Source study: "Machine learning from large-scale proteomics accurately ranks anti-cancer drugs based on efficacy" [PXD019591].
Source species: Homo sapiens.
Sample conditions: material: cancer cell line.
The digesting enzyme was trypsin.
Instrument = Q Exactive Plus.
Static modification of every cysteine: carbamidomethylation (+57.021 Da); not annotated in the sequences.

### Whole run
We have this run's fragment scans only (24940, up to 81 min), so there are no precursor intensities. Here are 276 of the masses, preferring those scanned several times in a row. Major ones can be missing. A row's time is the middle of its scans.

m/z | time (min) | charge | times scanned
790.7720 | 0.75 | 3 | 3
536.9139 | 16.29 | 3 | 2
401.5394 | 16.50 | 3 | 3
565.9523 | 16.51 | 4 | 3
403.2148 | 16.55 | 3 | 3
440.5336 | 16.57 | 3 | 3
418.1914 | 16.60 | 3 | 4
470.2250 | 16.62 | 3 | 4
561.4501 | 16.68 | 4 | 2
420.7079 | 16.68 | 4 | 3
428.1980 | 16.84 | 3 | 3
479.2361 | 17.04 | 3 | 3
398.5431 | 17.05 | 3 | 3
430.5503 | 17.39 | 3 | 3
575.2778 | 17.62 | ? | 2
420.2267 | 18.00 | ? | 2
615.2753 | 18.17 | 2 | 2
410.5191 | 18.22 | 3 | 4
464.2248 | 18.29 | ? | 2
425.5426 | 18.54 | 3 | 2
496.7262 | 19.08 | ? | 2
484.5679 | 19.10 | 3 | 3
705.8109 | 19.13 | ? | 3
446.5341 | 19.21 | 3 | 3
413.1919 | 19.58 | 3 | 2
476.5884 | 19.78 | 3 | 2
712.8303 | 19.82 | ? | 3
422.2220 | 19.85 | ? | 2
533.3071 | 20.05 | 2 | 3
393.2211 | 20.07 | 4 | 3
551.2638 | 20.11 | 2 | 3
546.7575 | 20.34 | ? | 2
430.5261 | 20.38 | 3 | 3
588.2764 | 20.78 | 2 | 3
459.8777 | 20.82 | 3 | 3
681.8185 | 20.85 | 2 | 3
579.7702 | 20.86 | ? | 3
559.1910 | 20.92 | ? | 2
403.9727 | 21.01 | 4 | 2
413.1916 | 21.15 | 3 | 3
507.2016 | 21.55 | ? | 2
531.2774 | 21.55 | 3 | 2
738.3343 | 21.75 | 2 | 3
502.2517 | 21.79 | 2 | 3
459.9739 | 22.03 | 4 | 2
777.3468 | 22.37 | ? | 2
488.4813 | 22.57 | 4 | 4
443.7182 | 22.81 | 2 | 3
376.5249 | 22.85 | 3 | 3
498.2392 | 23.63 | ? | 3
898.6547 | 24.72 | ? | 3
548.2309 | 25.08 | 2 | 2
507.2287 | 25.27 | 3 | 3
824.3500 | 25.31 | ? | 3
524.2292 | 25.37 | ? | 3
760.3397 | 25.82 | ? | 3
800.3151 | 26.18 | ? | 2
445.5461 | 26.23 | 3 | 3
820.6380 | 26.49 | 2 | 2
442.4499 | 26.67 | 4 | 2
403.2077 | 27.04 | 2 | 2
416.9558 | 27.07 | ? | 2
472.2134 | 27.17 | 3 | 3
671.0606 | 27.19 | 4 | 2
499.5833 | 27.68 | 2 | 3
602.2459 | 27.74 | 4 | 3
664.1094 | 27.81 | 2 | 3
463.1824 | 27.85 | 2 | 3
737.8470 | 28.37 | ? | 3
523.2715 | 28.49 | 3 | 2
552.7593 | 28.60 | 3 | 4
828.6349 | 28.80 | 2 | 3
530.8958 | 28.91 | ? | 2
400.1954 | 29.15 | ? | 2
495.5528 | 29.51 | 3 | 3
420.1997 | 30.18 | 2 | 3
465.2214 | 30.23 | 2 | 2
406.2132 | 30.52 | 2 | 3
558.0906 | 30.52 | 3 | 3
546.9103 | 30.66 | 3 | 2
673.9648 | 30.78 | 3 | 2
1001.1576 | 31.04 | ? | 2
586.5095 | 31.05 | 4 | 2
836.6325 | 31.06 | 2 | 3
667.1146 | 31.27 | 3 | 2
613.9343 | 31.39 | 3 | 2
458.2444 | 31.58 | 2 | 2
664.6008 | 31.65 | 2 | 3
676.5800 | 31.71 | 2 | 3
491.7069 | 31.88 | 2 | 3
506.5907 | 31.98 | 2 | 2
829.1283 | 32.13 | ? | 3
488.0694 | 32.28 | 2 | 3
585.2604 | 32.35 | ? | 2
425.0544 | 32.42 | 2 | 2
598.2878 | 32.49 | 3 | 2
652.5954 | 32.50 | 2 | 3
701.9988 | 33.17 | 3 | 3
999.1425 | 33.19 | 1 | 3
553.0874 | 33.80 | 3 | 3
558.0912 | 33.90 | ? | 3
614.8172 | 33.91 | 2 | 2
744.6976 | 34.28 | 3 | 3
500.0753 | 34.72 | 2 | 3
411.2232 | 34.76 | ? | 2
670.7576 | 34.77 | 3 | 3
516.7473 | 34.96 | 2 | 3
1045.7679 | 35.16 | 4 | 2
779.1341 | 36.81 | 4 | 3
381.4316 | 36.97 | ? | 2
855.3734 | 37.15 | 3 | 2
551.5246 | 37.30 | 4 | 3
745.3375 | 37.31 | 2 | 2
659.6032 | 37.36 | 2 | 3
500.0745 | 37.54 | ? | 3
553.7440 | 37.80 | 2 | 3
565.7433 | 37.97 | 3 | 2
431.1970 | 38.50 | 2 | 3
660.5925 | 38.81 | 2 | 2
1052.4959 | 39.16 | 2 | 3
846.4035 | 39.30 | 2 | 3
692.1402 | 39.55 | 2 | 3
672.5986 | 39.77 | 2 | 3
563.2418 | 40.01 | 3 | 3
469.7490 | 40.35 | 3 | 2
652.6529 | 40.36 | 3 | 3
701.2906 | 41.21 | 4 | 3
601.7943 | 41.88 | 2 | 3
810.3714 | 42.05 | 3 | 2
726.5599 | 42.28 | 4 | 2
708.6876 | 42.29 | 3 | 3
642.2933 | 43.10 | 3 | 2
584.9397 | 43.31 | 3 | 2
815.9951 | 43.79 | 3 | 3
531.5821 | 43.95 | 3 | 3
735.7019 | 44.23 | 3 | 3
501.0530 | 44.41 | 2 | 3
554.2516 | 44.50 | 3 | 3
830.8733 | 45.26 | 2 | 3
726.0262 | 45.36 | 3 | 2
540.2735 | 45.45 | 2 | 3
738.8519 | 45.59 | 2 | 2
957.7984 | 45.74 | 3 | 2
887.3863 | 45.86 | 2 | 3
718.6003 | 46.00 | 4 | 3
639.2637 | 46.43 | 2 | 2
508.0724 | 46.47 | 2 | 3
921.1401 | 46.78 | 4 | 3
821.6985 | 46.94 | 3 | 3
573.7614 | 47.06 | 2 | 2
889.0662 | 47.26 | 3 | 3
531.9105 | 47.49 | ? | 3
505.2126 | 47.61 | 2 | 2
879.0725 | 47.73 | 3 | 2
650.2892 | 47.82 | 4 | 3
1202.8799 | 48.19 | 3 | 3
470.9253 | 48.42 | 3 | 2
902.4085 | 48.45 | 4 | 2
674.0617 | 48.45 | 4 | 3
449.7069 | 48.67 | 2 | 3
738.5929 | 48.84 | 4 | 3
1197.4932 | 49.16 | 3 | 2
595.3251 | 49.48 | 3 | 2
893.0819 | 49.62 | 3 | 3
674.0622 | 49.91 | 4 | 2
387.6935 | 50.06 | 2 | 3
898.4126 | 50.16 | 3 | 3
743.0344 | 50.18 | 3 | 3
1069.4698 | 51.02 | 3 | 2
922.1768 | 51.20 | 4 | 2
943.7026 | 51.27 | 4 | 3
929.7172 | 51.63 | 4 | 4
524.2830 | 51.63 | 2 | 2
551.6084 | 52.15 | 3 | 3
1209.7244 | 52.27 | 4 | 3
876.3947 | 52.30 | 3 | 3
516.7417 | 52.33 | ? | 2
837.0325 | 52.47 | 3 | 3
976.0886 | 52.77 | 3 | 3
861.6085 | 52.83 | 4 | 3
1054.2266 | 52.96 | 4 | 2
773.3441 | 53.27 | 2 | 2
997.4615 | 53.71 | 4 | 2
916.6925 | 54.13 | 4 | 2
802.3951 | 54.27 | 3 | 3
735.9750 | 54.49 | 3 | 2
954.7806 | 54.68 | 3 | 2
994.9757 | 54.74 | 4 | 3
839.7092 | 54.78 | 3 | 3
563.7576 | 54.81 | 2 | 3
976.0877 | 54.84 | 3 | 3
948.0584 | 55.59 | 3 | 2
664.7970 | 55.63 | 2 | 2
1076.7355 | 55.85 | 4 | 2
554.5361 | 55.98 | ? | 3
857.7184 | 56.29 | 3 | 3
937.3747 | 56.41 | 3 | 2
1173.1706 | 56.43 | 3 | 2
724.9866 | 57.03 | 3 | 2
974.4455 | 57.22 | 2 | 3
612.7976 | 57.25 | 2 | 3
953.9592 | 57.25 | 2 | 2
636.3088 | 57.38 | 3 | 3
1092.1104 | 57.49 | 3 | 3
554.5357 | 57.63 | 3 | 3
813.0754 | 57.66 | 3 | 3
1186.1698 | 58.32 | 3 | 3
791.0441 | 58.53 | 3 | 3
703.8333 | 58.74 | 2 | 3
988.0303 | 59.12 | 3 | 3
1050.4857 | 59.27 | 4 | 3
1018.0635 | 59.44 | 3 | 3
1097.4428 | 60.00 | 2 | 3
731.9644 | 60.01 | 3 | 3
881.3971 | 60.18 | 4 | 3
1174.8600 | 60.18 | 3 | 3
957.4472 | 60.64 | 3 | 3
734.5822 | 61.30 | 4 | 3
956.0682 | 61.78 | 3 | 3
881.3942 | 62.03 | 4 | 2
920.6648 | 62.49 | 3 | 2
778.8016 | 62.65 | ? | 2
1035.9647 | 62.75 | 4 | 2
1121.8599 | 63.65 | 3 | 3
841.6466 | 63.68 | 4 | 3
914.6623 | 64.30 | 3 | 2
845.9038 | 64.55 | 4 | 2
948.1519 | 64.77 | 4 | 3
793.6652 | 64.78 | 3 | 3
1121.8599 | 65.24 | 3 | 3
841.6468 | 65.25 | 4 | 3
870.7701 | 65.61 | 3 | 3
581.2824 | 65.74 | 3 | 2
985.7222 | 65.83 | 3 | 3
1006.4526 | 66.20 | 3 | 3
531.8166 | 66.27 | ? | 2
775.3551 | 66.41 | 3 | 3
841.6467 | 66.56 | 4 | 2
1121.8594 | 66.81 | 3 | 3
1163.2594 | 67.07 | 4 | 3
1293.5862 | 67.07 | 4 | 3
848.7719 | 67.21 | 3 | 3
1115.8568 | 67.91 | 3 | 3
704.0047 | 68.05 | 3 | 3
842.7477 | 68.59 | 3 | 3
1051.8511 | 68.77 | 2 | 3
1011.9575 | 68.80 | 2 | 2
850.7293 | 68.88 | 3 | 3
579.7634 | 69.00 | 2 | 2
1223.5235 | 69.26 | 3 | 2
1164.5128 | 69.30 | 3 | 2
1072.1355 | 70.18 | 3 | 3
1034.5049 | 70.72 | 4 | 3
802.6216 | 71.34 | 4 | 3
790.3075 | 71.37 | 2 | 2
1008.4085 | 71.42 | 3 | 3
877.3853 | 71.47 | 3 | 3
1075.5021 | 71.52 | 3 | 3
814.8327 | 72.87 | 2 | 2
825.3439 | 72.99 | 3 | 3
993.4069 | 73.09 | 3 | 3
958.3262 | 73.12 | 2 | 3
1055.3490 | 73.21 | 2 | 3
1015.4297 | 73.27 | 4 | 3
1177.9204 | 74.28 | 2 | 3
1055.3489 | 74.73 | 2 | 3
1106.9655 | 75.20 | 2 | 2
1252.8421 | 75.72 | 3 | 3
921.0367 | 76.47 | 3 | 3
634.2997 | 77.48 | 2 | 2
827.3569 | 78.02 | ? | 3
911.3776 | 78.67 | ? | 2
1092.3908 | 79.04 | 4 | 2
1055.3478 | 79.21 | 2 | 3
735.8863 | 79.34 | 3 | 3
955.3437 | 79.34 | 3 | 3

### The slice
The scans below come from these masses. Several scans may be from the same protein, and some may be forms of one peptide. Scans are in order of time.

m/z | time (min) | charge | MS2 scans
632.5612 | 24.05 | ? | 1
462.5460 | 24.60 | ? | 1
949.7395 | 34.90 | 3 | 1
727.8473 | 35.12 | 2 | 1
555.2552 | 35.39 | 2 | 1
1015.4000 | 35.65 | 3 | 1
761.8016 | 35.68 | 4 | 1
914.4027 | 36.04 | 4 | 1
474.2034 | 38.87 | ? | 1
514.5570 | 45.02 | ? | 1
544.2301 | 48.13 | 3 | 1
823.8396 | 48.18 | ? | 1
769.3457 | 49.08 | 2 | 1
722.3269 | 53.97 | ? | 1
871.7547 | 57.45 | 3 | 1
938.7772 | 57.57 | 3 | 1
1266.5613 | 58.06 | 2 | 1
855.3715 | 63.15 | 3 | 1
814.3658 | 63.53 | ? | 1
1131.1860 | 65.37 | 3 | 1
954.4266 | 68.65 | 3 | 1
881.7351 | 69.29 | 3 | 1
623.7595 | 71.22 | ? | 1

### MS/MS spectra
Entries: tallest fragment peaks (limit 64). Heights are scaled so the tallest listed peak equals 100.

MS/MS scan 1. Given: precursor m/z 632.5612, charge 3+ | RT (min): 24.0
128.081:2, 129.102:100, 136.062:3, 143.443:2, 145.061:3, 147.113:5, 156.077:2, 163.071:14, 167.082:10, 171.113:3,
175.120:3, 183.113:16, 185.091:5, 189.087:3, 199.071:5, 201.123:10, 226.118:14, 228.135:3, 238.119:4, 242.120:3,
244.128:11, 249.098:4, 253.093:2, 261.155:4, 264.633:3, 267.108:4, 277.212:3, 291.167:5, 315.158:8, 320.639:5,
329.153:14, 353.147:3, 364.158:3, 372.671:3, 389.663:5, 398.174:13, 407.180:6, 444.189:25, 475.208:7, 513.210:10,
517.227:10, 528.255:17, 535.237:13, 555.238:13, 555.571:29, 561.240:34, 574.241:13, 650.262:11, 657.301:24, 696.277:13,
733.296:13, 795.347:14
Peak identities:
- y2, 163.07
- y3, 291.17
- y5, 535.24
- y6, 650.26
- b4, 528.26
- b4(2+), 264.63
- b5, 657.30
- b5(2+), 329.15
- b6(2+), 372.67
- y2-18, 145.06
- y5-18, 517.23
- y7-98, 733.30
- y9-98(2+), 444.19
- b5-17(2+), 320.64
- b6-17(2+), 364.16
- b7-98(2+), 407.18
Top candidate: KFDHESS[Phospho]PGT[Phospho]DEDKSG
How sure: 85%
Close rivals: KFDHES[Phospho]SPGT[Phospho]DEDKSG (10%); KFDHES[Phospho]S[Phospho]PGTDEDKSG (5%)
The fragments leave the site open.
Protein: Peptidyl-prolyl cis-trans isomerase G (PPIG, Q13427)

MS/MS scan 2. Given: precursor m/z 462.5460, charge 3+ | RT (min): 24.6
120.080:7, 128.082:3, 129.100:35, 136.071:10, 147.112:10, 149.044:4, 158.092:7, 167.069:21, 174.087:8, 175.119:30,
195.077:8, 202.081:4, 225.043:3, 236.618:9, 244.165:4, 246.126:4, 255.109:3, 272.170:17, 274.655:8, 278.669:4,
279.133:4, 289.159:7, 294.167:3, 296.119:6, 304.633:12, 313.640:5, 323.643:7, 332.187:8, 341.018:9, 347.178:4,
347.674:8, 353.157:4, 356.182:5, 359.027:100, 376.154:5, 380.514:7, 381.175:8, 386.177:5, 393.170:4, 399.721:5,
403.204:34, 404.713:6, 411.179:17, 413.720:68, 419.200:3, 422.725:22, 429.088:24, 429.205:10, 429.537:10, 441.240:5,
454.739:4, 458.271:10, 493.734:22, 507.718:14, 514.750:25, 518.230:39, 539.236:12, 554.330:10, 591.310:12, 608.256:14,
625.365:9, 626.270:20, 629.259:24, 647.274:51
Peak identities:
- y1, 175.12
- y2, 289.16
- y3, 403.20
- y4, 518.23
- y5, 647.27
- b3, 411.18
- b4, 539.24
- b5, 626.27
- b5(2+), 313.64
- y1-17, 158.09
- y3-17, 386.18
- y5-18, 629.26
- b3-18, 393.17
- b5-18, 608.26
- b5-18(2+), 304.63
- a2, 246.13
- internal-HQS, 353.16
Top candidate: CIHQSLEDNNR
How sure: 99%
Close rivals: n/a
Protein: E3 ubiquitin-protein ligase COP1 (COP1, Q8NHY2)

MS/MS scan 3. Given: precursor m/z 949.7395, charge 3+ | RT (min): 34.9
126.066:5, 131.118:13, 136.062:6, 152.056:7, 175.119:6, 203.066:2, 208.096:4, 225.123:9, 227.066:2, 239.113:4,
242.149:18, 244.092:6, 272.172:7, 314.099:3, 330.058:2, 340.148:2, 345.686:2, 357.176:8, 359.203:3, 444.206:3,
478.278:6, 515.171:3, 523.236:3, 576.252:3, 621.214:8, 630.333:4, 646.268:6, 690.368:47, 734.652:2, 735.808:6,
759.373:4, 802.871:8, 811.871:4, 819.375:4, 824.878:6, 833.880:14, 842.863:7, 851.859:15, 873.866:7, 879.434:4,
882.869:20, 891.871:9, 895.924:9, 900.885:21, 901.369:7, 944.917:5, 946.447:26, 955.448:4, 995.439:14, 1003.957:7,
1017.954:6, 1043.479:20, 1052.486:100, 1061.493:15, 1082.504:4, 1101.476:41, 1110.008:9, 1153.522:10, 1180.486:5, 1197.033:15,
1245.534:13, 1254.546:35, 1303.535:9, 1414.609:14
Peak identities:
- y1, 175.12
- y2, 272.17
- y3, 359.20
- y6, 690.37
- y6(2+), 345.69
- y17(2+), 944.92
- y18(2+), 995.44
- y20(2+), 1101.48
- y24(2+), 1303.54
- b2, 242.15
- b3, 357.18
- b4, 444.21
- b6, 646.27
- y12-98(2+), 630.33
- y14-98(2+), 759.37
- y17-98(2+), 895.92
- y18-98(2+), 946.45
- y19-98(2+), 1003.96
- y20-98(2+), 1052.49
- y21-98(2+), 1110.01
- y22-98(2+), 1153.52
- y23-98(2+), 1197.03
- y24-98(2+), 1254.55
- b2-17, 225.12
- b3-17, 340.15
- internal-DS, 203.07
- internal-QD, 244.09
Top candidate: LQDSSDPDTGSEEEGSSRLS[Phospho]PPHSPR
How sure: 75%
Close rivals: LQDSSDPDTGSEEEGS[Phospho]SRLSPPHSPR (10%); LQDSSDPDTGSEEEGSS[Phospho]RLSPPHSPR (10%)
The fragments leave the site open.
Protein: Rho guanine nucleotide exchange factor 2 (ARHGEF2, Q92974)

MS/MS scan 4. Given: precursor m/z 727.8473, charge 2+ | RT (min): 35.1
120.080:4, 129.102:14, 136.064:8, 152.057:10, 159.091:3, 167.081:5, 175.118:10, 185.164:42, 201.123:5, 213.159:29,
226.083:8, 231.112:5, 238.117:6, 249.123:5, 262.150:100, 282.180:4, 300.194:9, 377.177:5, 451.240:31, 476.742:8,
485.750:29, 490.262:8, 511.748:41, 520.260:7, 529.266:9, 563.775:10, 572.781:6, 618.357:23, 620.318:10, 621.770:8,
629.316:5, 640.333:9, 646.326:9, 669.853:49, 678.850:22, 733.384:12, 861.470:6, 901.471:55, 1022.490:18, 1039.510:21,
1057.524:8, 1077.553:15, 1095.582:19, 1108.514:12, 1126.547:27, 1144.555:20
Peak identities:
- y1, 175.12
- y2, 262.15
- y3, 377.18
- y4, 490.26
- y5, 618.36
- y6, 733.38
- y8, 901.47
- y8(2+), 451.24
- y11(2+), 621.77
- b2, 213.16
- b3, 300.19
- y9-98(2+), 485.75
- y10-98, 1057.52
- y10-98(2+), 529.27
- y11-98, 1144.56
- y11-98(2+), 572.78
- b3-18, 282.18
- a2, 185.16
- internal-LS, 201.12
- internal-PADKLD, 640.33
Top candidate: VLSSS[Phospho]PADKLDSR
How sure: 98%
Close rivals: n/a
Protein: Pumilio homolog 2 (PUM2, Q8TB72)

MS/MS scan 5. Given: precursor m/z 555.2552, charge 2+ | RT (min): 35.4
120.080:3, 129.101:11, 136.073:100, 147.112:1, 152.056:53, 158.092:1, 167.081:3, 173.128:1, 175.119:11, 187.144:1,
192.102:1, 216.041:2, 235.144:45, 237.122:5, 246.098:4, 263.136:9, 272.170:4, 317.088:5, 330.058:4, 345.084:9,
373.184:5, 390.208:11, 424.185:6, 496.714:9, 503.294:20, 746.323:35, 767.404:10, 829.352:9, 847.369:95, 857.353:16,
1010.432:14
Peak identities:
- y1, 175.12
- y3, 390.21
- y4, 503.29
- y5, 746.32
- y6, 847.37
- y6(2+), 424.19
- y7, 1010.43
- b2, 263.14
- y1-17, 158.09
- y3-17, 373.18
- y6-18, 829.35
- y7-18(2+), 496.71
- a2, 235.14
- internal-TY[Phospho]-28, 317.09
- internal-TY[Phospho], 345.08
- imm. Y, 136.07
- imm. Y(ph), 216.04
Top candidate: VYTY[Phospho]IQSR
How sure: 99%
Close rivals: n/a
Protein: Dual specificity tyrosine-phosphorylation-regulated kinase 2 (DYRK2, Q92630) (or a close relative)

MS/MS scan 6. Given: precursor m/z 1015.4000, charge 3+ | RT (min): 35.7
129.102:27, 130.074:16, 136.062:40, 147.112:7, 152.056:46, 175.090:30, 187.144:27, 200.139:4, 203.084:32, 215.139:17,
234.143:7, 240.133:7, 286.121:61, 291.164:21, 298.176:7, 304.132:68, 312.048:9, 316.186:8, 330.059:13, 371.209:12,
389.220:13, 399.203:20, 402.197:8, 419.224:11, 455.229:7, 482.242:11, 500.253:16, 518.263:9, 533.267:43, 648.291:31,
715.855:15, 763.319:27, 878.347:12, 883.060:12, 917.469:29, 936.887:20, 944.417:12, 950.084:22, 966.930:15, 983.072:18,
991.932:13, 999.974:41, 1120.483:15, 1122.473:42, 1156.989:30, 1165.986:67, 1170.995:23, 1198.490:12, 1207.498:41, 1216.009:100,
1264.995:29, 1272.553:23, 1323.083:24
Peak identities:
- y1, 147.11
- y2, 234.14
- y3, 291.16
- y4, 419.22
- y5, 533.27
- y6, 648.29
- y7, 763.32
- y8, 878.35
- b2, 203.08
- b3, 304.13
- b5, 518.26
- b14(2+), 715.86
- y1-18, 129.10
- y4-17, 402.20
- b3-18, 286.12
- b4-18, 399.20
- b5-18, 500.25
- a2, 175.09
- internal-TLT-18, 298.18
- internal-TLT, 316.19
Top candidate: MATLTSGGEKPNKDLES[Phospho]CS[Phospho]DDDNQGSK
How sure: 85%
Close rivals: anything else (15%)
Protein: G patch domain-containing protein 4 (GPATCH4, Q5T3I0)

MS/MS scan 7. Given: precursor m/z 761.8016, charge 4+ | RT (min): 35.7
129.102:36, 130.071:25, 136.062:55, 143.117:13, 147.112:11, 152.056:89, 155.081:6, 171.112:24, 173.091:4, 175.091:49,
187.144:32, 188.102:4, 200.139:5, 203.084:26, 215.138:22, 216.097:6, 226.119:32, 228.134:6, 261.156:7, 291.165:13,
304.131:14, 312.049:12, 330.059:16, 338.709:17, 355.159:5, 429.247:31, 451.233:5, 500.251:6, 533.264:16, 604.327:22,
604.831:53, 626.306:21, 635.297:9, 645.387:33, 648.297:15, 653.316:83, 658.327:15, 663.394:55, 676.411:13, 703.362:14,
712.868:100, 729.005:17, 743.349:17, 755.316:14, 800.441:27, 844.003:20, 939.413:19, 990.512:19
Peak identities:
- y1, 147.11
- y3, 291.17
- y5, 533.26
- y6, 648.30
- b2, 203.08
- b3, 304.13
- y1-18, 129.10
- b5-18, 500.25
- a2, 175.09
Top candidate: MATLTSGGEKPNKDLES[Phospho]CS[Phospho]DDDNQGSK
How sure: 40%
Close rivals: MATLTS[Phospho]GGEKPNKDLES[Phospho]CSDDDNQGSK (10%); MATLT[Phospho]SGGEKPNKDLES[Phospho]CSDDDNQGSK (10%); MATLTS[Phospho]GGEKPNKDLESCS[Phospho]DDDNQGSK (10%); anything else (30%)
The fragments leave the site open.
Protein: G patch domain-containing protein 4 (GPATCH4, Q5T3I0), if the peptide is right

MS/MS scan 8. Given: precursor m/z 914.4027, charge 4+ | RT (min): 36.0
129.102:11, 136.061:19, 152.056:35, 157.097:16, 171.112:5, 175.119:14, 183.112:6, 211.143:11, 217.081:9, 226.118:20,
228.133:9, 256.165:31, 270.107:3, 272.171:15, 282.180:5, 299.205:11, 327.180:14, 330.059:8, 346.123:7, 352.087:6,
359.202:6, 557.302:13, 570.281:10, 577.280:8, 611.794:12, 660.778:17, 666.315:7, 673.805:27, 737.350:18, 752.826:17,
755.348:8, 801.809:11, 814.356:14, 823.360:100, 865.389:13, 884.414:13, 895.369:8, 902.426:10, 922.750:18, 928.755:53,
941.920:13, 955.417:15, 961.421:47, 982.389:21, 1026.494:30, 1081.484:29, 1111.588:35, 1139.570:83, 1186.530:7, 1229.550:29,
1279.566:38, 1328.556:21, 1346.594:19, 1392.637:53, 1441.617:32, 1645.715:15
Peak identities:
- y1, 175.12
- y3(2+), 226.12
- y5, 666.32
- y6, 737.35
- y9, 1081.48
- y11, 1346.59
- y11(2+), 673.81
- y14, 1645.72
- y14(2+), 823.36
- y26(2+), 1441.62
- y26(3+), 961.42
- b2, 157.10
- b3, 256.17
- y14-18(2+), 814.36
- y17-98(2+), 941.92
- y17-17(2+), 982.39
- y23-98(2+), 1229.55
- y26-98(2+), 1392.64
- b8-18, 755.35
- a2, 129.10
- internal-VA, 171.11
- internal-SE, 217.08
- internal-GVA, 228.13
- internal-SEE, 346.12
Top candidate: VGVASEETPQTSSSSARPGT[Phospho]PSDHQSQEASQFER
How sure: 55%
Close rivals: VGVASEETPQTSS[Phospho]SSARPGTPSDHQSQEASQFER (10%); VGVASEETPQTS[Phospho]SSSARPGTPSDHQSQEASQFER (10%); VGVASEETPQTSSS[Phospho]SARPGTPSDHQSQEASQFER (10%); anything else (15%)
The fragments leave the site open.
Protein: a variant or close relative of GRB10-interacting GYF protein 2 (GIGYF2, Q6Y7W6), if the peptide is right

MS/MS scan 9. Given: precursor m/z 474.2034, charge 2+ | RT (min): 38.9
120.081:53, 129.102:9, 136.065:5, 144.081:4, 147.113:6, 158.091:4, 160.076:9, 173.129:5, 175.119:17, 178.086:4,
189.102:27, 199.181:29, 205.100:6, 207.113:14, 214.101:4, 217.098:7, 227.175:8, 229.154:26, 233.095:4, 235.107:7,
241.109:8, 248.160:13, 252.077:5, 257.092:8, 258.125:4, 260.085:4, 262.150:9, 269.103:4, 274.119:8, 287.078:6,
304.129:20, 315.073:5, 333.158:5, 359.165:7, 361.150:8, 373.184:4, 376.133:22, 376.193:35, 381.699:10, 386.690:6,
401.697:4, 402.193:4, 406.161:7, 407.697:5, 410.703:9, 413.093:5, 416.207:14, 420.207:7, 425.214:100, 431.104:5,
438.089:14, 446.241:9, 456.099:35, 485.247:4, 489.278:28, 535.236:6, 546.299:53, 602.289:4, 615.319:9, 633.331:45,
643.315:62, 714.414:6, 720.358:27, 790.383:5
Peak identities:
- y1, 175.12
- y2, 262.15
- y3, 376.19
- y4, 489.28
- y5, 546.30
- y6, 633.33
- b2, 315.07
- y1-17, 158.09
- y3-17, 359.17
- y6-18, 615.32
- y7-18(2+), 381.70
- b2-98, 217.10
- b3-98, 304.13
- b4-98, 361.15
- a2, 287.08
- precursor-98(2+), 425.21
- internal-FS-28, 207.11
- internal-FS, 235.11
- imm. F, 120.08
Top candidate: S[Phospho]FSGLNSR
How sure: 99%
Close rivals: n/a
Protein: Protein PRRC2A (PRRC2A, P48634)

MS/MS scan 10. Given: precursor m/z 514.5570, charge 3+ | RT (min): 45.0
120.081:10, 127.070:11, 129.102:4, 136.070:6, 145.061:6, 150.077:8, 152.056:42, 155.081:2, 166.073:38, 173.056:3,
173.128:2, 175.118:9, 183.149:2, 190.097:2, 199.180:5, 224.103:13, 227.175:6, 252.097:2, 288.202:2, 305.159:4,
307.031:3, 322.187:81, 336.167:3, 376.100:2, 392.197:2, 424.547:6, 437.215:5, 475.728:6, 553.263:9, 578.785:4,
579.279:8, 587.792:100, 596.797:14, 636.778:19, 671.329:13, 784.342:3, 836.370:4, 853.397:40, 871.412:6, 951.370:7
Peak identities:
- y1, 175.12
- y2, 322.19
- y3, 437.22
- y10(2+), 636.78
- b2, 173.06
- y2-17, 305.16
- y10-98(2+), 587.79
- b3-18, 252.10
- a2, 145.06
- internal-GP, 155.08
- imm. F, 120.08
Top candidate: DGPPLRGS[Phospho]NMDFR
How sure: 90%
Close rivals: n/a
Protein: Eukaryotic translation initiation factor 4H (EIF4H, Q15056)

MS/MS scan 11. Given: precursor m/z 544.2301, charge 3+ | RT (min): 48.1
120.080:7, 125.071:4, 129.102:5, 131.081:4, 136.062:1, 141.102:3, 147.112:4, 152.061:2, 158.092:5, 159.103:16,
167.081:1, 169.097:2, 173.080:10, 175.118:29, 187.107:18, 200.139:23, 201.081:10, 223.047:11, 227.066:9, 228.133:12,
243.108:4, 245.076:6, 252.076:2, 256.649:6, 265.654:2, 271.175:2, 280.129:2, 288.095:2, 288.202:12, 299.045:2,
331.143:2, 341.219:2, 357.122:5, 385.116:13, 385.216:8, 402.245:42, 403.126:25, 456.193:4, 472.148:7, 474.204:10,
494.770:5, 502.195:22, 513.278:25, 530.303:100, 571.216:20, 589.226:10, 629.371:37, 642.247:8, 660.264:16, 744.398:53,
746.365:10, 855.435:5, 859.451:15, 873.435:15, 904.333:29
Peak identities:
- y1, 175.12
- y2, 288.20
- y3, 402.25
- y4, 530.30
- y4(2+), 265.65
- y5, 629.37
- y6, 744.40
- y7, 873.44
- b2, 299.05
- y1-17, 158.09
- y2-17, 271.18
- y3-17, 385.22
- y4-17, 513.28
- y7-18, 855.44
- b4-98, 403.13
- b5-98, 502.20
- b6-98, 589.23
- b7-98, 660.26
- b9-98, 904.33
- internal-VS-18, 169.10
- internal-VS, 187.11
- internal-VQ-28, 200.14
- internal-ED-18, 227.07
- internal-VQ, 228.13
- internal-QN, 243.11
- internal-ED, 245.08
Top candidate: S[Phospho]MSDVSAEDVQNLR
How sure: 85%
Close rivals: SMS[Phospho]DVSAEDVQNLR (10%)
The fragments leave the site open.
Protein: LIM domain only protein 7 (LMO7, Q8WWI1)

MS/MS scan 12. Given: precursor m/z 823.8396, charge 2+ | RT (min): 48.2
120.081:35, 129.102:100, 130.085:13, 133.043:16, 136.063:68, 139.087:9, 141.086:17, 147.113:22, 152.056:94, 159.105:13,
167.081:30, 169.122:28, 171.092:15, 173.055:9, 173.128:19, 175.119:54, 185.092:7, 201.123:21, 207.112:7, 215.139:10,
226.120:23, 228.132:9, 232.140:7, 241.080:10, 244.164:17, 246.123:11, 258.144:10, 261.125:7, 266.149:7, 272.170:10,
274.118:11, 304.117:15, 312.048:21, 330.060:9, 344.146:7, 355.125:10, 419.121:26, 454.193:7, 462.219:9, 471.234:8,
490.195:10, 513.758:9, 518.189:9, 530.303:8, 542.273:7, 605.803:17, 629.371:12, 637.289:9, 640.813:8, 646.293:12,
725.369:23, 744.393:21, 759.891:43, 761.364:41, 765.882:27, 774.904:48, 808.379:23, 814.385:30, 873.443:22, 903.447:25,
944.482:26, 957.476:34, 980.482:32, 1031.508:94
Relative to scan 11, the neutral mass is about 16.00 Da heavier. Recurring here: scan 11's y1, y4, y5, y6 and y7.
Peak identities:
- y1, 175.12
- y4, 530.30
- y5, 629.37
- y6, 744.39
- y7, 873.44
- y8, 944.48
- y9, 1031.51
- b4-98, 419.12
- b5-98, 518.19
Top candidate: S[Phospho]M[Oxidation]SDVSAEDVQNLR
How sure: 75%
Close rivals: SM[Oxidation]S[Phospho]DVSAEDVQNLR (25%)
The fragments leave the site open.
Protein: LIM domain only protein 7 (LMO7, Q8WWI1)

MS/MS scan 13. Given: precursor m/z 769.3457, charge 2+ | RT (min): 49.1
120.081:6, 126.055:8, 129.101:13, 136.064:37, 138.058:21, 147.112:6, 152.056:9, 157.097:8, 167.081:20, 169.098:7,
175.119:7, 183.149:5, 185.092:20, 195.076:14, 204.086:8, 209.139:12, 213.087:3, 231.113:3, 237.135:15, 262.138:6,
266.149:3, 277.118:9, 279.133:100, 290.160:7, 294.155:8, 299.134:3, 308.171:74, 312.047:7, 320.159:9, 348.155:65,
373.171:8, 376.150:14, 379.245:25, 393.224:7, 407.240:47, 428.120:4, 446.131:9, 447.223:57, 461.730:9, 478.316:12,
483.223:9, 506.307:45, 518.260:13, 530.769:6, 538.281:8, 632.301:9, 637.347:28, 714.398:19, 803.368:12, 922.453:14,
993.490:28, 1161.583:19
Peak identities:
- y2, 279.13
- y3, 446.13
- b3, 308.17
- b4, 407.24
- b5, 506.31
- b6, 637.35
- b9, 922.45
- b9(2+), 461.73
- b10, 993.49
- y3-98, 348.16
- y3-18, 428.12
- y4-98, 447.22
- y5-98, 518.26
- y6-98, 632.30
- y8-98, 803.37
- b3-18, 290.16
- b12-98, 1161.58
- a4, 379.25
- a5, 478.32
- internal-HV-28, 209.14
- internal-HV, 237.14
- internal-GHV, 294.16
- internal-GHVV, 393.22
Top candidate: LGHVVMGNNAVS[Phospho]PY
How sure: 99%
Close rivals: n/a
Protein: Eukaryotic translation initiation factor 3 subunit E (EIF3E, P60228)

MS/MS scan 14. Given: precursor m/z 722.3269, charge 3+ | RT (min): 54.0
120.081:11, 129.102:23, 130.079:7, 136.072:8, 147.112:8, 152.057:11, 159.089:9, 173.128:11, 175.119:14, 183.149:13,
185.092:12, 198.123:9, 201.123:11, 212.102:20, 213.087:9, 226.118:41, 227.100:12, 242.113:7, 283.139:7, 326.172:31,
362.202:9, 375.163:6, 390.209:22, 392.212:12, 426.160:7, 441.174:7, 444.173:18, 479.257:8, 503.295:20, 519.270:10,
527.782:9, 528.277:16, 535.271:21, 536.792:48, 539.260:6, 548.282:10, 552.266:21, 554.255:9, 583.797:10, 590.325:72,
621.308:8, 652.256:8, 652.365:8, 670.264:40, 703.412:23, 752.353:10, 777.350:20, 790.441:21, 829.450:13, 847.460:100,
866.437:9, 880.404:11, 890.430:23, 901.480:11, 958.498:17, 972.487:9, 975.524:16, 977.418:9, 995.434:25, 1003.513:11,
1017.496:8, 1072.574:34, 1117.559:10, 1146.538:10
Peak identities:
- y1, 175.12
- y3, 390.21
- y4, 503.30
- y5, 590.33
- y6, 703.41
- y7, 790.44
- y8, 847.46
- y9, 975.52
- y10, 1072.57
- y10(2+), 536.79
- y8-18, 829.45
- y9-17, 958.50
- y9-18(2+), 479.26
- y10-18(2+), 527.78
- y10-17(2+), 528.28
- b5-98, 444.17
- b7-98, 670.26
- b9-98, 880.40
- b10-98, 995.43
- internal-SL-28, 173.13
- internal-DP-28, 185.09
- internal-PQ-28, 198.12
- internal-SL, 201.12
- internal-DP, 213.09
- internal-PQ, 226.12
- internal-PQG, 283.14
- internal-PLD, 326.17
- internal-PEPLD, 552.27
Top candidate: SDTGT[Phospho]PEPLDPQGSLSLSQR
How sure: 45%
Close rivals: S[Phospho]DTGTPEPLDPQGSLSLSQR (45%); SDT[Phospho]GTPEPLDPQGSLSLSQR (5%)
The fragments leave the site open.
Protein: Rho GTPase-activating protein 9 (ARHGAP9, Q9BRR9)

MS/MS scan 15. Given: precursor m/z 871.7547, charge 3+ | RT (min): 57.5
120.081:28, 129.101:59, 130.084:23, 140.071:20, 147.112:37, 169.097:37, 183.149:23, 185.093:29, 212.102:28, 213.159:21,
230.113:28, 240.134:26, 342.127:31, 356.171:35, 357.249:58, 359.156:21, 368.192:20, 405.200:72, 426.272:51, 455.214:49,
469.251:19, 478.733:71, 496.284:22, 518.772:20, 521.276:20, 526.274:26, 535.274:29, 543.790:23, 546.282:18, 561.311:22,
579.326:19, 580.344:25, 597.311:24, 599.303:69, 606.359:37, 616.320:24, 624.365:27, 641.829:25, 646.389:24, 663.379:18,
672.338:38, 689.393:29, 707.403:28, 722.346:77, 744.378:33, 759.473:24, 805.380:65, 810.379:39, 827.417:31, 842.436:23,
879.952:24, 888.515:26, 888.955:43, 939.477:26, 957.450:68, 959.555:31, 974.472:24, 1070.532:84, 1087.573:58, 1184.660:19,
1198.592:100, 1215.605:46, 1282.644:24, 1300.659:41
Peak identities:
- y1, 147.11
- y3, 357.25
- y6, 722.35
- b2, 230.11
- b3, 359.16
- b8, 974.47
- b10, 1215.61
- y1-18, 129.10
- y1-17, 130.08
- y4-98, 426.27
- y6-98, 624.37
- y7-98, 805.38
- y12-98, 1300.66
- b2-18, 212.10
- b3-17, 342.13
- b4-17, 455.21
- b6-18, 672.34
- b7-17, 810.38
- b7-18(2+), 405.20
- b8-17, 957.45
- b8-18(2+), 478.73
- b9-17, 1070.53
- b9-18(2+), 535.27
- b10-17, 1198.59
- b10-18(2+), 599.30
- internal-PA, 169.10
- internal-PAA, 240.13
- internal-FAH, 356.17
- internal-QPAA, 368.19
- internal-PAAQK, 496.28
- internal-HFIQ, 526.27
- imm. F, 120.08
Top candidate: QTELFAHFIQPAAQKT[Phospho]PTS[Phospho]PLK
How sure: 98%
Close rivals: n/a
Protein: SWI/SNF-related matrix-associated actin-dependent regulator of chromatin subfamily A member 5 (SMARCA5, O60264)

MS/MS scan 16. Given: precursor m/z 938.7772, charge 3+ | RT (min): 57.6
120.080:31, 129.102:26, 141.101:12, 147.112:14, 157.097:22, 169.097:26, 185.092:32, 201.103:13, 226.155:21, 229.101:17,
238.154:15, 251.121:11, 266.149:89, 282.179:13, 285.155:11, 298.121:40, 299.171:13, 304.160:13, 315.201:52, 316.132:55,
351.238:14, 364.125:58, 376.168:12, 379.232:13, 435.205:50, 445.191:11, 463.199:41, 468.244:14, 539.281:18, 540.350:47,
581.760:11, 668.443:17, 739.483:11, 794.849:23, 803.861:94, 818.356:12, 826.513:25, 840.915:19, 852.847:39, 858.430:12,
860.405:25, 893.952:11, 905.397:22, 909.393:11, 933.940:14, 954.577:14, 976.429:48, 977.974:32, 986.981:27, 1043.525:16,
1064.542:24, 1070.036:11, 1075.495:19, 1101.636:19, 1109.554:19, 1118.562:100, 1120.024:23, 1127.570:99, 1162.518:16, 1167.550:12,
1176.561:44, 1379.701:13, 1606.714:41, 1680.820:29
Peak identities:
- y1, 147.11
- y3, 315.20
- y5, 540.35
- y6, 668.44
- y7, 739.48
- y8, 826.51
- y9, 954.58
- y10, 1101.64
- y22(2+), 1176.56
- b2, 185.09
- b3, 316.13
- b4, 463.20
- y1-18, 129.10
- y16-98(2+), 858.43
- y17-98(2+), 893.95
- y17-18(2+), 933.94
- y19-98(2+), 986.98
- y20-98(2+), 1043.53
- y22-98(2+), 1127.57
- y22-18(2+), 1167.55
- b3-18, 298.12
- b4-18, 445.19
- a2, 157.10
- a4, 435.21
- internal-PAL, 282.18
- internal-PMF, 376.17
- internal-PALGE, 468.24
- internal-PALGEA, 539.28
- imm. F, 120.08
Top candidate: SPMFPALGEASS[Phospho]DDDLFQSAKPKPAK
How sure: 50%
Close rivals: SPMFPALGEAS[Phospho]SDDDLFQSAKPKPAK (45%)
The fragments leave the site open.
Protein: WASH complex subunit 2A (WASHC2A, Q641Q2) (or a close relative)

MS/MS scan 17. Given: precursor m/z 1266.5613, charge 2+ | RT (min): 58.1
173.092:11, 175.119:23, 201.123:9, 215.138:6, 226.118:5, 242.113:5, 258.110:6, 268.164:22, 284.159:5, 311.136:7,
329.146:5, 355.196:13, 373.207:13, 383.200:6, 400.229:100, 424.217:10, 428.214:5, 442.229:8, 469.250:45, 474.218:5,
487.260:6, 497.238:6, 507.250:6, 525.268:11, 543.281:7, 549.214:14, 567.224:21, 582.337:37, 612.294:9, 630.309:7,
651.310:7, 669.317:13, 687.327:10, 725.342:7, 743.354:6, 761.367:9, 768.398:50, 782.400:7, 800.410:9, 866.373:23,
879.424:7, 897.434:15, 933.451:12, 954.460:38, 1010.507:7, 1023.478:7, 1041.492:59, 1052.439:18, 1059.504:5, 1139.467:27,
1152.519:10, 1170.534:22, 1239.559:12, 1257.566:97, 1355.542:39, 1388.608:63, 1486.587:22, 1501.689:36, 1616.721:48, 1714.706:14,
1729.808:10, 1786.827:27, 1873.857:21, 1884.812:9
Peak identities:
- y1, 175.12
- y3, 400.23
- y4, 567.22
- y7, 866.37
- y9, 1052.44
- y10, 1139.47
- y12, 1355.54
- y13, 1486.59
- y15, 1714.71
- y17, 1884.81
- b2, 173.09
- b4, 373.21
- b10, 933.45
- y3-17, 383.20
- y4-98, 469.25
- y4-18, 549.21
- y5-98, 582.34
- y7-98, 768.40
- y8-98, 897.43
- y9-98, 954.46
- y10-98, 1041.49
- y11-98, 1170.53
- y13-98, 1388.61
- y14-98, 1501.69
- y15-98, 1616.72
- y16-98, 1729.81
- y17-98, 1786.83
- y18-98, 1873.86
- b3-18, 268.16
- b4-18, 355.20
- b5-18, 442.23
- b6-18, 543.28
- b7-18, 630.31
- b8-18, 687.33
- b9-18, 800.41
- precursor-18(2+), 1257.57
- internal-LS, 201.12
- internal-TL, 215.14
- internal-PQ, 226.12
Top candidate: ATLSSTSGLDLMSESGEGEIS[Phospho]PQR
How sure: 99%
Close rivals: n/a
Protein: LIM domain only protein 7 (LMO7, Q8WWI1)

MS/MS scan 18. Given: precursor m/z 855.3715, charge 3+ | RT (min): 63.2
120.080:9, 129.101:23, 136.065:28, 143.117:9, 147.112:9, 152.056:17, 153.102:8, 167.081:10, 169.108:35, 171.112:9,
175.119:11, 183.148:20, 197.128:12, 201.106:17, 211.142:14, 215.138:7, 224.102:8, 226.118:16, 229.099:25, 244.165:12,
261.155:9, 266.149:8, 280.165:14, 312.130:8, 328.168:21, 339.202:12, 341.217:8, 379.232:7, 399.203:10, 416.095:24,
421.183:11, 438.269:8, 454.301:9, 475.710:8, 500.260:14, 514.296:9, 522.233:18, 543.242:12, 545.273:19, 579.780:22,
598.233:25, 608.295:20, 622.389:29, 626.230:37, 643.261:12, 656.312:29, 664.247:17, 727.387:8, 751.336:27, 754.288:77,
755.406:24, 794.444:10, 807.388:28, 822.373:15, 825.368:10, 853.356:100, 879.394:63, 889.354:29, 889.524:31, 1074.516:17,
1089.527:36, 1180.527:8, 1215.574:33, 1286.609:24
Peak identities:
- y1, 147.11
- y2, 261.16
- y3, 421.18
- y4, 522.23
- y6, 751.34
- y7, 822.37
- y8, 879.39
- y10, 1089.53
- y10(2+), 545.27
- b3, 416.10
- b5, 626.23
- b6, 754.29
- b7, 853.36
- b8(2+), 475.71
- b10, 1180.53
- y1-18, 129.10
- y11-98(2+), 579.78
- y12-98, 1215.57
- y12-98(2+), 608.30
- y13-98, 1286.61
- y16-98(2+), 807.39
- b6-98, 656.31
- a5, 598.23
- internal-VA-28, 143.12
- internal-VA, 171.11
- internal-PI-28, 183.15
- internal-VP, 197.13
- internal-PM-28, 201.11
- internal-PI, 211.14
- internal-PM, 229.10
- internal-VPM, 328.17
- internal-PIQ, 339.20
- internal-IQV, 341.22
- internal-PMVA, 399.20
- internal-PIQV, 438.27
Top candidate: [Gln->pyro-Glu]-QHS[Phospho]PIQVPMVAGS[Phospho]PLGATQTCNK
How sure: 99%
Close rivals: n/a
Protein: Protein BANP (BANP, Q8N9N5)

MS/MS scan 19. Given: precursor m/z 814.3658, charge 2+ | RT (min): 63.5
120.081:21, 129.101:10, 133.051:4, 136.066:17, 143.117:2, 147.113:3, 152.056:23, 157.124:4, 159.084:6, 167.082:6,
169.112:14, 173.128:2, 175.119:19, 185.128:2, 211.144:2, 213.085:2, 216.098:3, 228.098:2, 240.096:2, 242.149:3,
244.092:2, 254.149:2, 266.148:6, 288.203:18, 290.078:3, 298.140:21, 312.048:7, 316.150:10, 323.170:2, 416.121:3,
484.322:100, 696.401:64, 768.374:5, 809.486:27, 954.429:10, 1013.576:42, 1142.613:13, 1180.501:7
Peak identities:
- y1, 175.12
- y2, 288.20
- y4, 484.32
- y6, 696.40
- y7, 809.49
- y9, 1013.58
- y10, 1142.61
- b3-98, 228.10
- internal-LP, 211.14
- internal-PD, 213.09
- internal-CE, 290.08
- imm. F, 120.08
Top candidate: TGS[Phospho]CEGFLPDPVLR
How sure: 70%
Close rivals: T[Phospho]GSCEGFLPDPVLR (30%)
The fragments leave the site open.
Protein: WD repeat-containing protein 90 (WDR90, Q96KV7)

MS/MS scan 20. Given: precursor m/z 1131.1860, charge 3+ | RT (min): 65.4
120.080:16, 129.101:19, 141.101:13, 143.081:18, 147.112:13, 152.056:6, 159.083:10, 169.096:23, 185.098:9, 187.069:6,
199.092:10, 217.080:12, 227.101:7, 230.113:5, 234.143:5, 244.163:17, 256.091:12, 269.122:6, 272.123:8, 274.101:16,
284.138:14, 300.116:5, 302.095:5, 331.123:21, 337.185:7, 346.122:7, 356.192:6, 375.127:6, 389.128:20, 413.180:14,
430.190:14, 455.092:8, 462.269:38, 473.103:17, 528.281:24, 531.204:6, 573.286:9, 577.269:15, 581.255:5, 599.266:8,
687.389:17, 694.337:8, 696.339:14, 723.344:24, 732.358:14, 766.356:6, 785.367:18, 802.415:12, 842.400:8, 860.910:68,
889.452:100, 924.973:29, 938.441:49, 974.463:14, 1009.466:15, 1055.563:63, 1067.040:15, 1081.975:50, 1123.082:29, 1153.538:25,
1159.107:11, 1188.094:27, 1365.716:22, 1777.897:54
Peak identities:
- y1, 147.11
- y4, 462.27
- y6, 785.37
- y10, 1153.54
- y10(2+), 577.27
- y14(2+), 732.36
- y17(2+), 938.44
- y19(2+), 1009.47
- b2, 143.08
- b3, 230.11
- b6, 531.20
- y1-18, 129.10
- y6-98, 687.39
- y7-98, 802.42
- y10-98, 1055.56
- y10-98(2+), 528.28
- y14-98, 1365.72
- y14-18(2+), 723.34
- y17-98, 1777.90
- y17-98(2+), 889.45
- y18-98(2+), 924.97
- y22-98(2+), 1067.04
- y24-98(2+), 1159.11
- b4-18, 269.12
- internal-AP-28, 141.10
- internal-AP, 169.10
- internal-GE, 187.07
- internal-SGE-18, 256.09
- internal-GVD, 272.12
- internal-SGE, 274.10
- internal-PW, 284.14
- internal-GED, 302.10
- internal-SGED, 389.13
- internal-PWE, 413.18
- imm. F, 120.08
Top candidate: AASGEDSTEEALAAAAAPWEGGPVPGVDRS[Phospho]PFAK
How sure: 90%
Close rivals: n/a
Protein: WASH complex subunit 2A (WASHC2A, Q641Q2)

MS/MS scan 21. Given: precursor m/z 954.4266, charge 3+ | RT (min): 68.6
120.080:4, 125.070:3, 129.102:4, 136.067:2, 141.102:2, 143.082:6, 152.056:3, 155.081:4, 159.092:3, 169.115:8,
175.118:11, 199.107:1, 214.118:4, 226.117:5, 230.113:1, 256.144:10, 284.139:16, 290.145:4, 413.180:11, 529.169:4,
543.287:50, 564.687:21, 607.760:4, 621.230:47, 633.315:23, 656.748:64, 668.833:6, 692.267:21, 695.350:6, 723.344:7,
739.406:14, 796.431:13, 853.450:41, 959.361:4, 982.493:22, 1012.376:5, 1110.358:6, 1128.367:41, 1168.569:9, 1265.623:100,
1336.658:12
Peak identities:
- y1, 175.12
- y2, 290.15
- y5, 543.29
- y7, 739.41
- y8, 796.43
- y9, 853.45
- y10, 982.49
- y11, 1168.57
- y12, 1265.62
- y12(2+), 633.32
- y13, 1336.66
- y13(2+), 668.83
- b2, 143.08
- b3, 230.11
- b11, 1128.37
- y14-18(2+), 695.35
- b2-18, 125.07
- b10-98, 959.36
- b11-18, 1110.36
- internal-GP, 155.08
- internal-AAA, 214.12
- internal-PW-28, 256.14
- internal-PW, 284.14
- internal-PWE, 413.18
- imm. W, 159.09
Top candidate: AASGEDS[Phospho]TEEALAAAAAPWEGGPVPGVDR
How sure: 60%
Close rivals: AASGEDST[Phospho]EEALAAAAAPWEGGPVPGVDR (25%); AAS[Phospho]GEDSTEEALAAAAAPWEGGPVPGVDR (10%)
The fragments leave the site open.
Protein: WASH complex subunit 2A (WASHC2A, Q641Q2)

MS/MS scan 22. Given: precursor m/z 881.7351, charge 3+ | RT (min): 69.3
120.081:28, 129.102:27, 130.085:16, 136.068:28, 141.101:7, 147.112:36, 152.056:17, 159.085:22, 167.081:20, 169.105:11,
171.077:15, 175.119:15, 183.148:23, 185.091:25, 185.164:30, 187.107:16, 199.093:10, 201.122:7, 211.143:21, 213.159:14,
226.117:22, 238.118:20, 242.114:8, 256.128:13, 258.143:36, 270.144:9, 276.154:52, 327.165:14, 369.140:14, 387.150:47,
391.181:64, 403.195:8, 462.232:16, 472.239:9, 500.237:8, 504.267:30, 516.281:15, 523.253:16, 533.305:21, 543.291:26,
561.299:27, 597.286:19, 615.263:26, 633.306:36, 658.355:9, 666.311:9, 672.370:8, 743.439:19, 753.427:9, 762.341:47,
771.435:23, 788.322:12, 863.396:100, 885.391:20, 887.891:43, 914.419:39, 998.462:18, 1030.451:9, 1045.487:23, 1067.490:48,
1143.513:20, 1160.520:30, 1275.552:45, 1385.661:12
Peak identities:
- y1, 147.11
- y2, 276.15
- y3, 391.18
- y4, 504.27
- y5, 633.31
- y6, 762.34
- y7, 863.40
- b2, 213.16
- b6, 561.30
- b7, 658.36
- b8, 771.44
- y1-18, 129.10
- y1-17, 130.09
- y2-18, 258.14
- y9-98(2+), 523.25
- y10-98, 1160.52
- y11-98, 1275.55
- y16-98(2+), 887.89
- b6-18, 543.29
- b8-18, 753.43
- a2, 185.16
- a6, 533.31
- a8, 743.44
- internal-PS-18, 167.08
- internal-PL-28, 183.15
- internal-PS, 185.09
- internal-PL, 211.14
- internal-PSSD, 387.15
- internal-PSSDL, 500.24
- internal-PLPSSD, 597.29
- internal-PSSDLD, 615.26
- imm. F, 120.08
Top candidate: LVGSGFPLPSSDLDDS[Phospho]LTEEIDEK
How sure: 99%
Close rivals: n/a
Protein: Myb/SANT-like DNA-binding domain-containing protein 4 (MSANTD4, Q8NCY6)

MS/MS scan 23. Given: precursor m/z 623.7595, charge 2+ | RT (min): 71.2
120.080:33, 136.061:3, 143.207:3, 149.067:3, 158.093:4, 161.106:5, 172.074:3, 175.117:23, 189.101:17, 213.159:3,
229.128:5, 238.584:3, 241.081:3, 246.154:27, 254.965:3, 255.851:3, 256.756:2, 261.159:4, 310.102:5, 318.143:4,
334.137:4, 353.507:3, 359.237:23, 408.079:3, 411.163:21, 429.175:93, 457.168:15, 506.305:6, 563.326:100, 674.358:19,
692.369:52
Peak identities:
- y1, 175.12
- y2, 246.15
- y3, 359.24
- y4, 506.31
- y5, 563.33
- y6, 692.37
- b2, 241.08
- b3, 408.08
- y1-17, 158.09
- y2-17, 229.13
- y6-18, 674.36
- b3-98, 310.10
- b4-98, 457.17
- internal-FI, 261.16
- internal-FEG, 334.14
- imm. F, 120.08
Top candidate: [Gln->pyro-Glu]-QES[Phospho]FEGFIAR
How sure: 99%
Close rivals: n/a
Protein: Centrosomal protein of 78 kDa (CEP78, Q5JTW2)

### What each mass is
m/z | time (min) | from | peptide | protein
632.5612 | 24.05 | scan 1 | KFDHESS[Phospho]PGT[Phospho]DEDKSG (site uncertain) | PPIG
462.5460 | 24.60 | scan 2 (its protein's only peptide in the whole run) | CIHQSLEDNNR | COP1 (rests on one peptide)
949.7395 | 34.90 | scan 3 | LQDSSDPDTGSEEEGSSRLS[Phospho]PPHSPR (site uncertain) | ARHGEF2
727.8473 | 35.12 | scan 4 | VLSSS[Phospho]PADKLDSR | PUM2
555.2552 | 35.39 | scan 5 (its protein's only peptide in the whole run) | VYTY[Phospho]IQSR | DYRK2 (or a close relative) (rests on one peptide)
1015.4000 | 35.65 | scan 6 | MATLTSGGEKPNKDLES[Phospho]CS[Phospho]DDDNQGSK | GPATCH4
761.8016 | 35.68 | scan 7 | MATLTSGGEKPNKDLES[Phospho]CS[Phospho]DDDNQGSK (only a guess) | GPATCH4, if the peptide is right
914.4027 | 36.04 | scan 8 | VGVASEETPQTSSSSARPGT[Phospho]PSDHQSQEASQFER (uncertain) | a variant or close relative of GIGYF2, if the peptide is right
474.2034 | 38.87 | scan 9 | S[Phospho]FSGLNSR | PRRC2A
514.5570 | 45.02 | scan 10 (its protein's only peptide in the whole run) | DGPPLRGS[Phospho]NMDFR | EIF4H (rests on one peptide)
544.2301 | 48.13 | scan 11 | S[Phospho]MSDVSAEDVQNLR (site uncertain) | LMO7
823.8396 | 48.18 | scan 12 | S[Phospho]M[Oxidation]SDVSAEDVQNLR (site uncertain) | LMO7
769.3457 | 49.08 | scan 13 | LGHVVMGNNAVS[Phospho]PY | EIF3E
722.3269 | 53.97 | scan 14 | SDTGT[Phospho]PEPLDPQGSLSLSQR (site uncertain) | ARHGAP9
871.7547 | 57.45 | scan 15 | QTELFAHFIQPAAQKT[Phospho]PTS[Phospho]PLK | SMARCA5
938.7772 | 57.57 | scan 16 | SPMFPALGEASS[Phospho]DDDLFQSAKPKPAK (site uncertain) | WASHC2A (or a close relative)
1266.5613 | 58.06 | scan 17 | ATLSSTSGLDLMSESGEGEIS[Phospho]PQR | LMO7
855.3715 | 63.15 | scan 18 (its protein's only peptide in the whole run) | [Gln->pyro-Glu]-QHS[Phospho]PIQVPMVAGS[Phospho]PLGATQTCNK | BANP (rests on one peptide)
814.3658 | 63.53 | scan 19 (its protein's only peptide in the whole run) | TGS[Phospho]CEGFLPDPVLR (site uncertain) | WDR90 (rests on one peptide)
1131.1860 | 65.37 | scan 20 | AASGEDSTEEALAAAAAPWEGGPVPGVDRS[Phospho]PFAK | WASHC2A
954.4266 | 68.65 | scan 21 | AASGEDS[Phospho]TEEALAAAAAPWEGGPVPGVDR (site uncertain) | WASHC2A
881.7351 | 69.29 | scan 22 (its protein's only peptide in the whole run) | LVGSGFPLPSSDLDDS[Phospho]LTEEIDEK | MSANTD4 (rests on one peptide)
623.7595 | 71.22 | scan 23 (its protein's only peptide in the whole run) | [Gln->pyro-Glu]-QES[Phospho]FEGFIAR | CEP78 (rests on one peptide)

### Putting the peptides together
- Scans 11, 12 and 17: 2 peptides of LIM domain only protein 7 (LMO7, Q8WWI1). These scans cover residues 704-717 and 1006-1029 of its 1683 residues.
- Scans 16, 20 and 21: 3 peptides of WASH complex subunit 2A (WASHC2A, Q641Q2). These scans cover residues 1085-1118 and 1169-1194 of its 1341 residues. 1 of the peptides could also come from a close relative.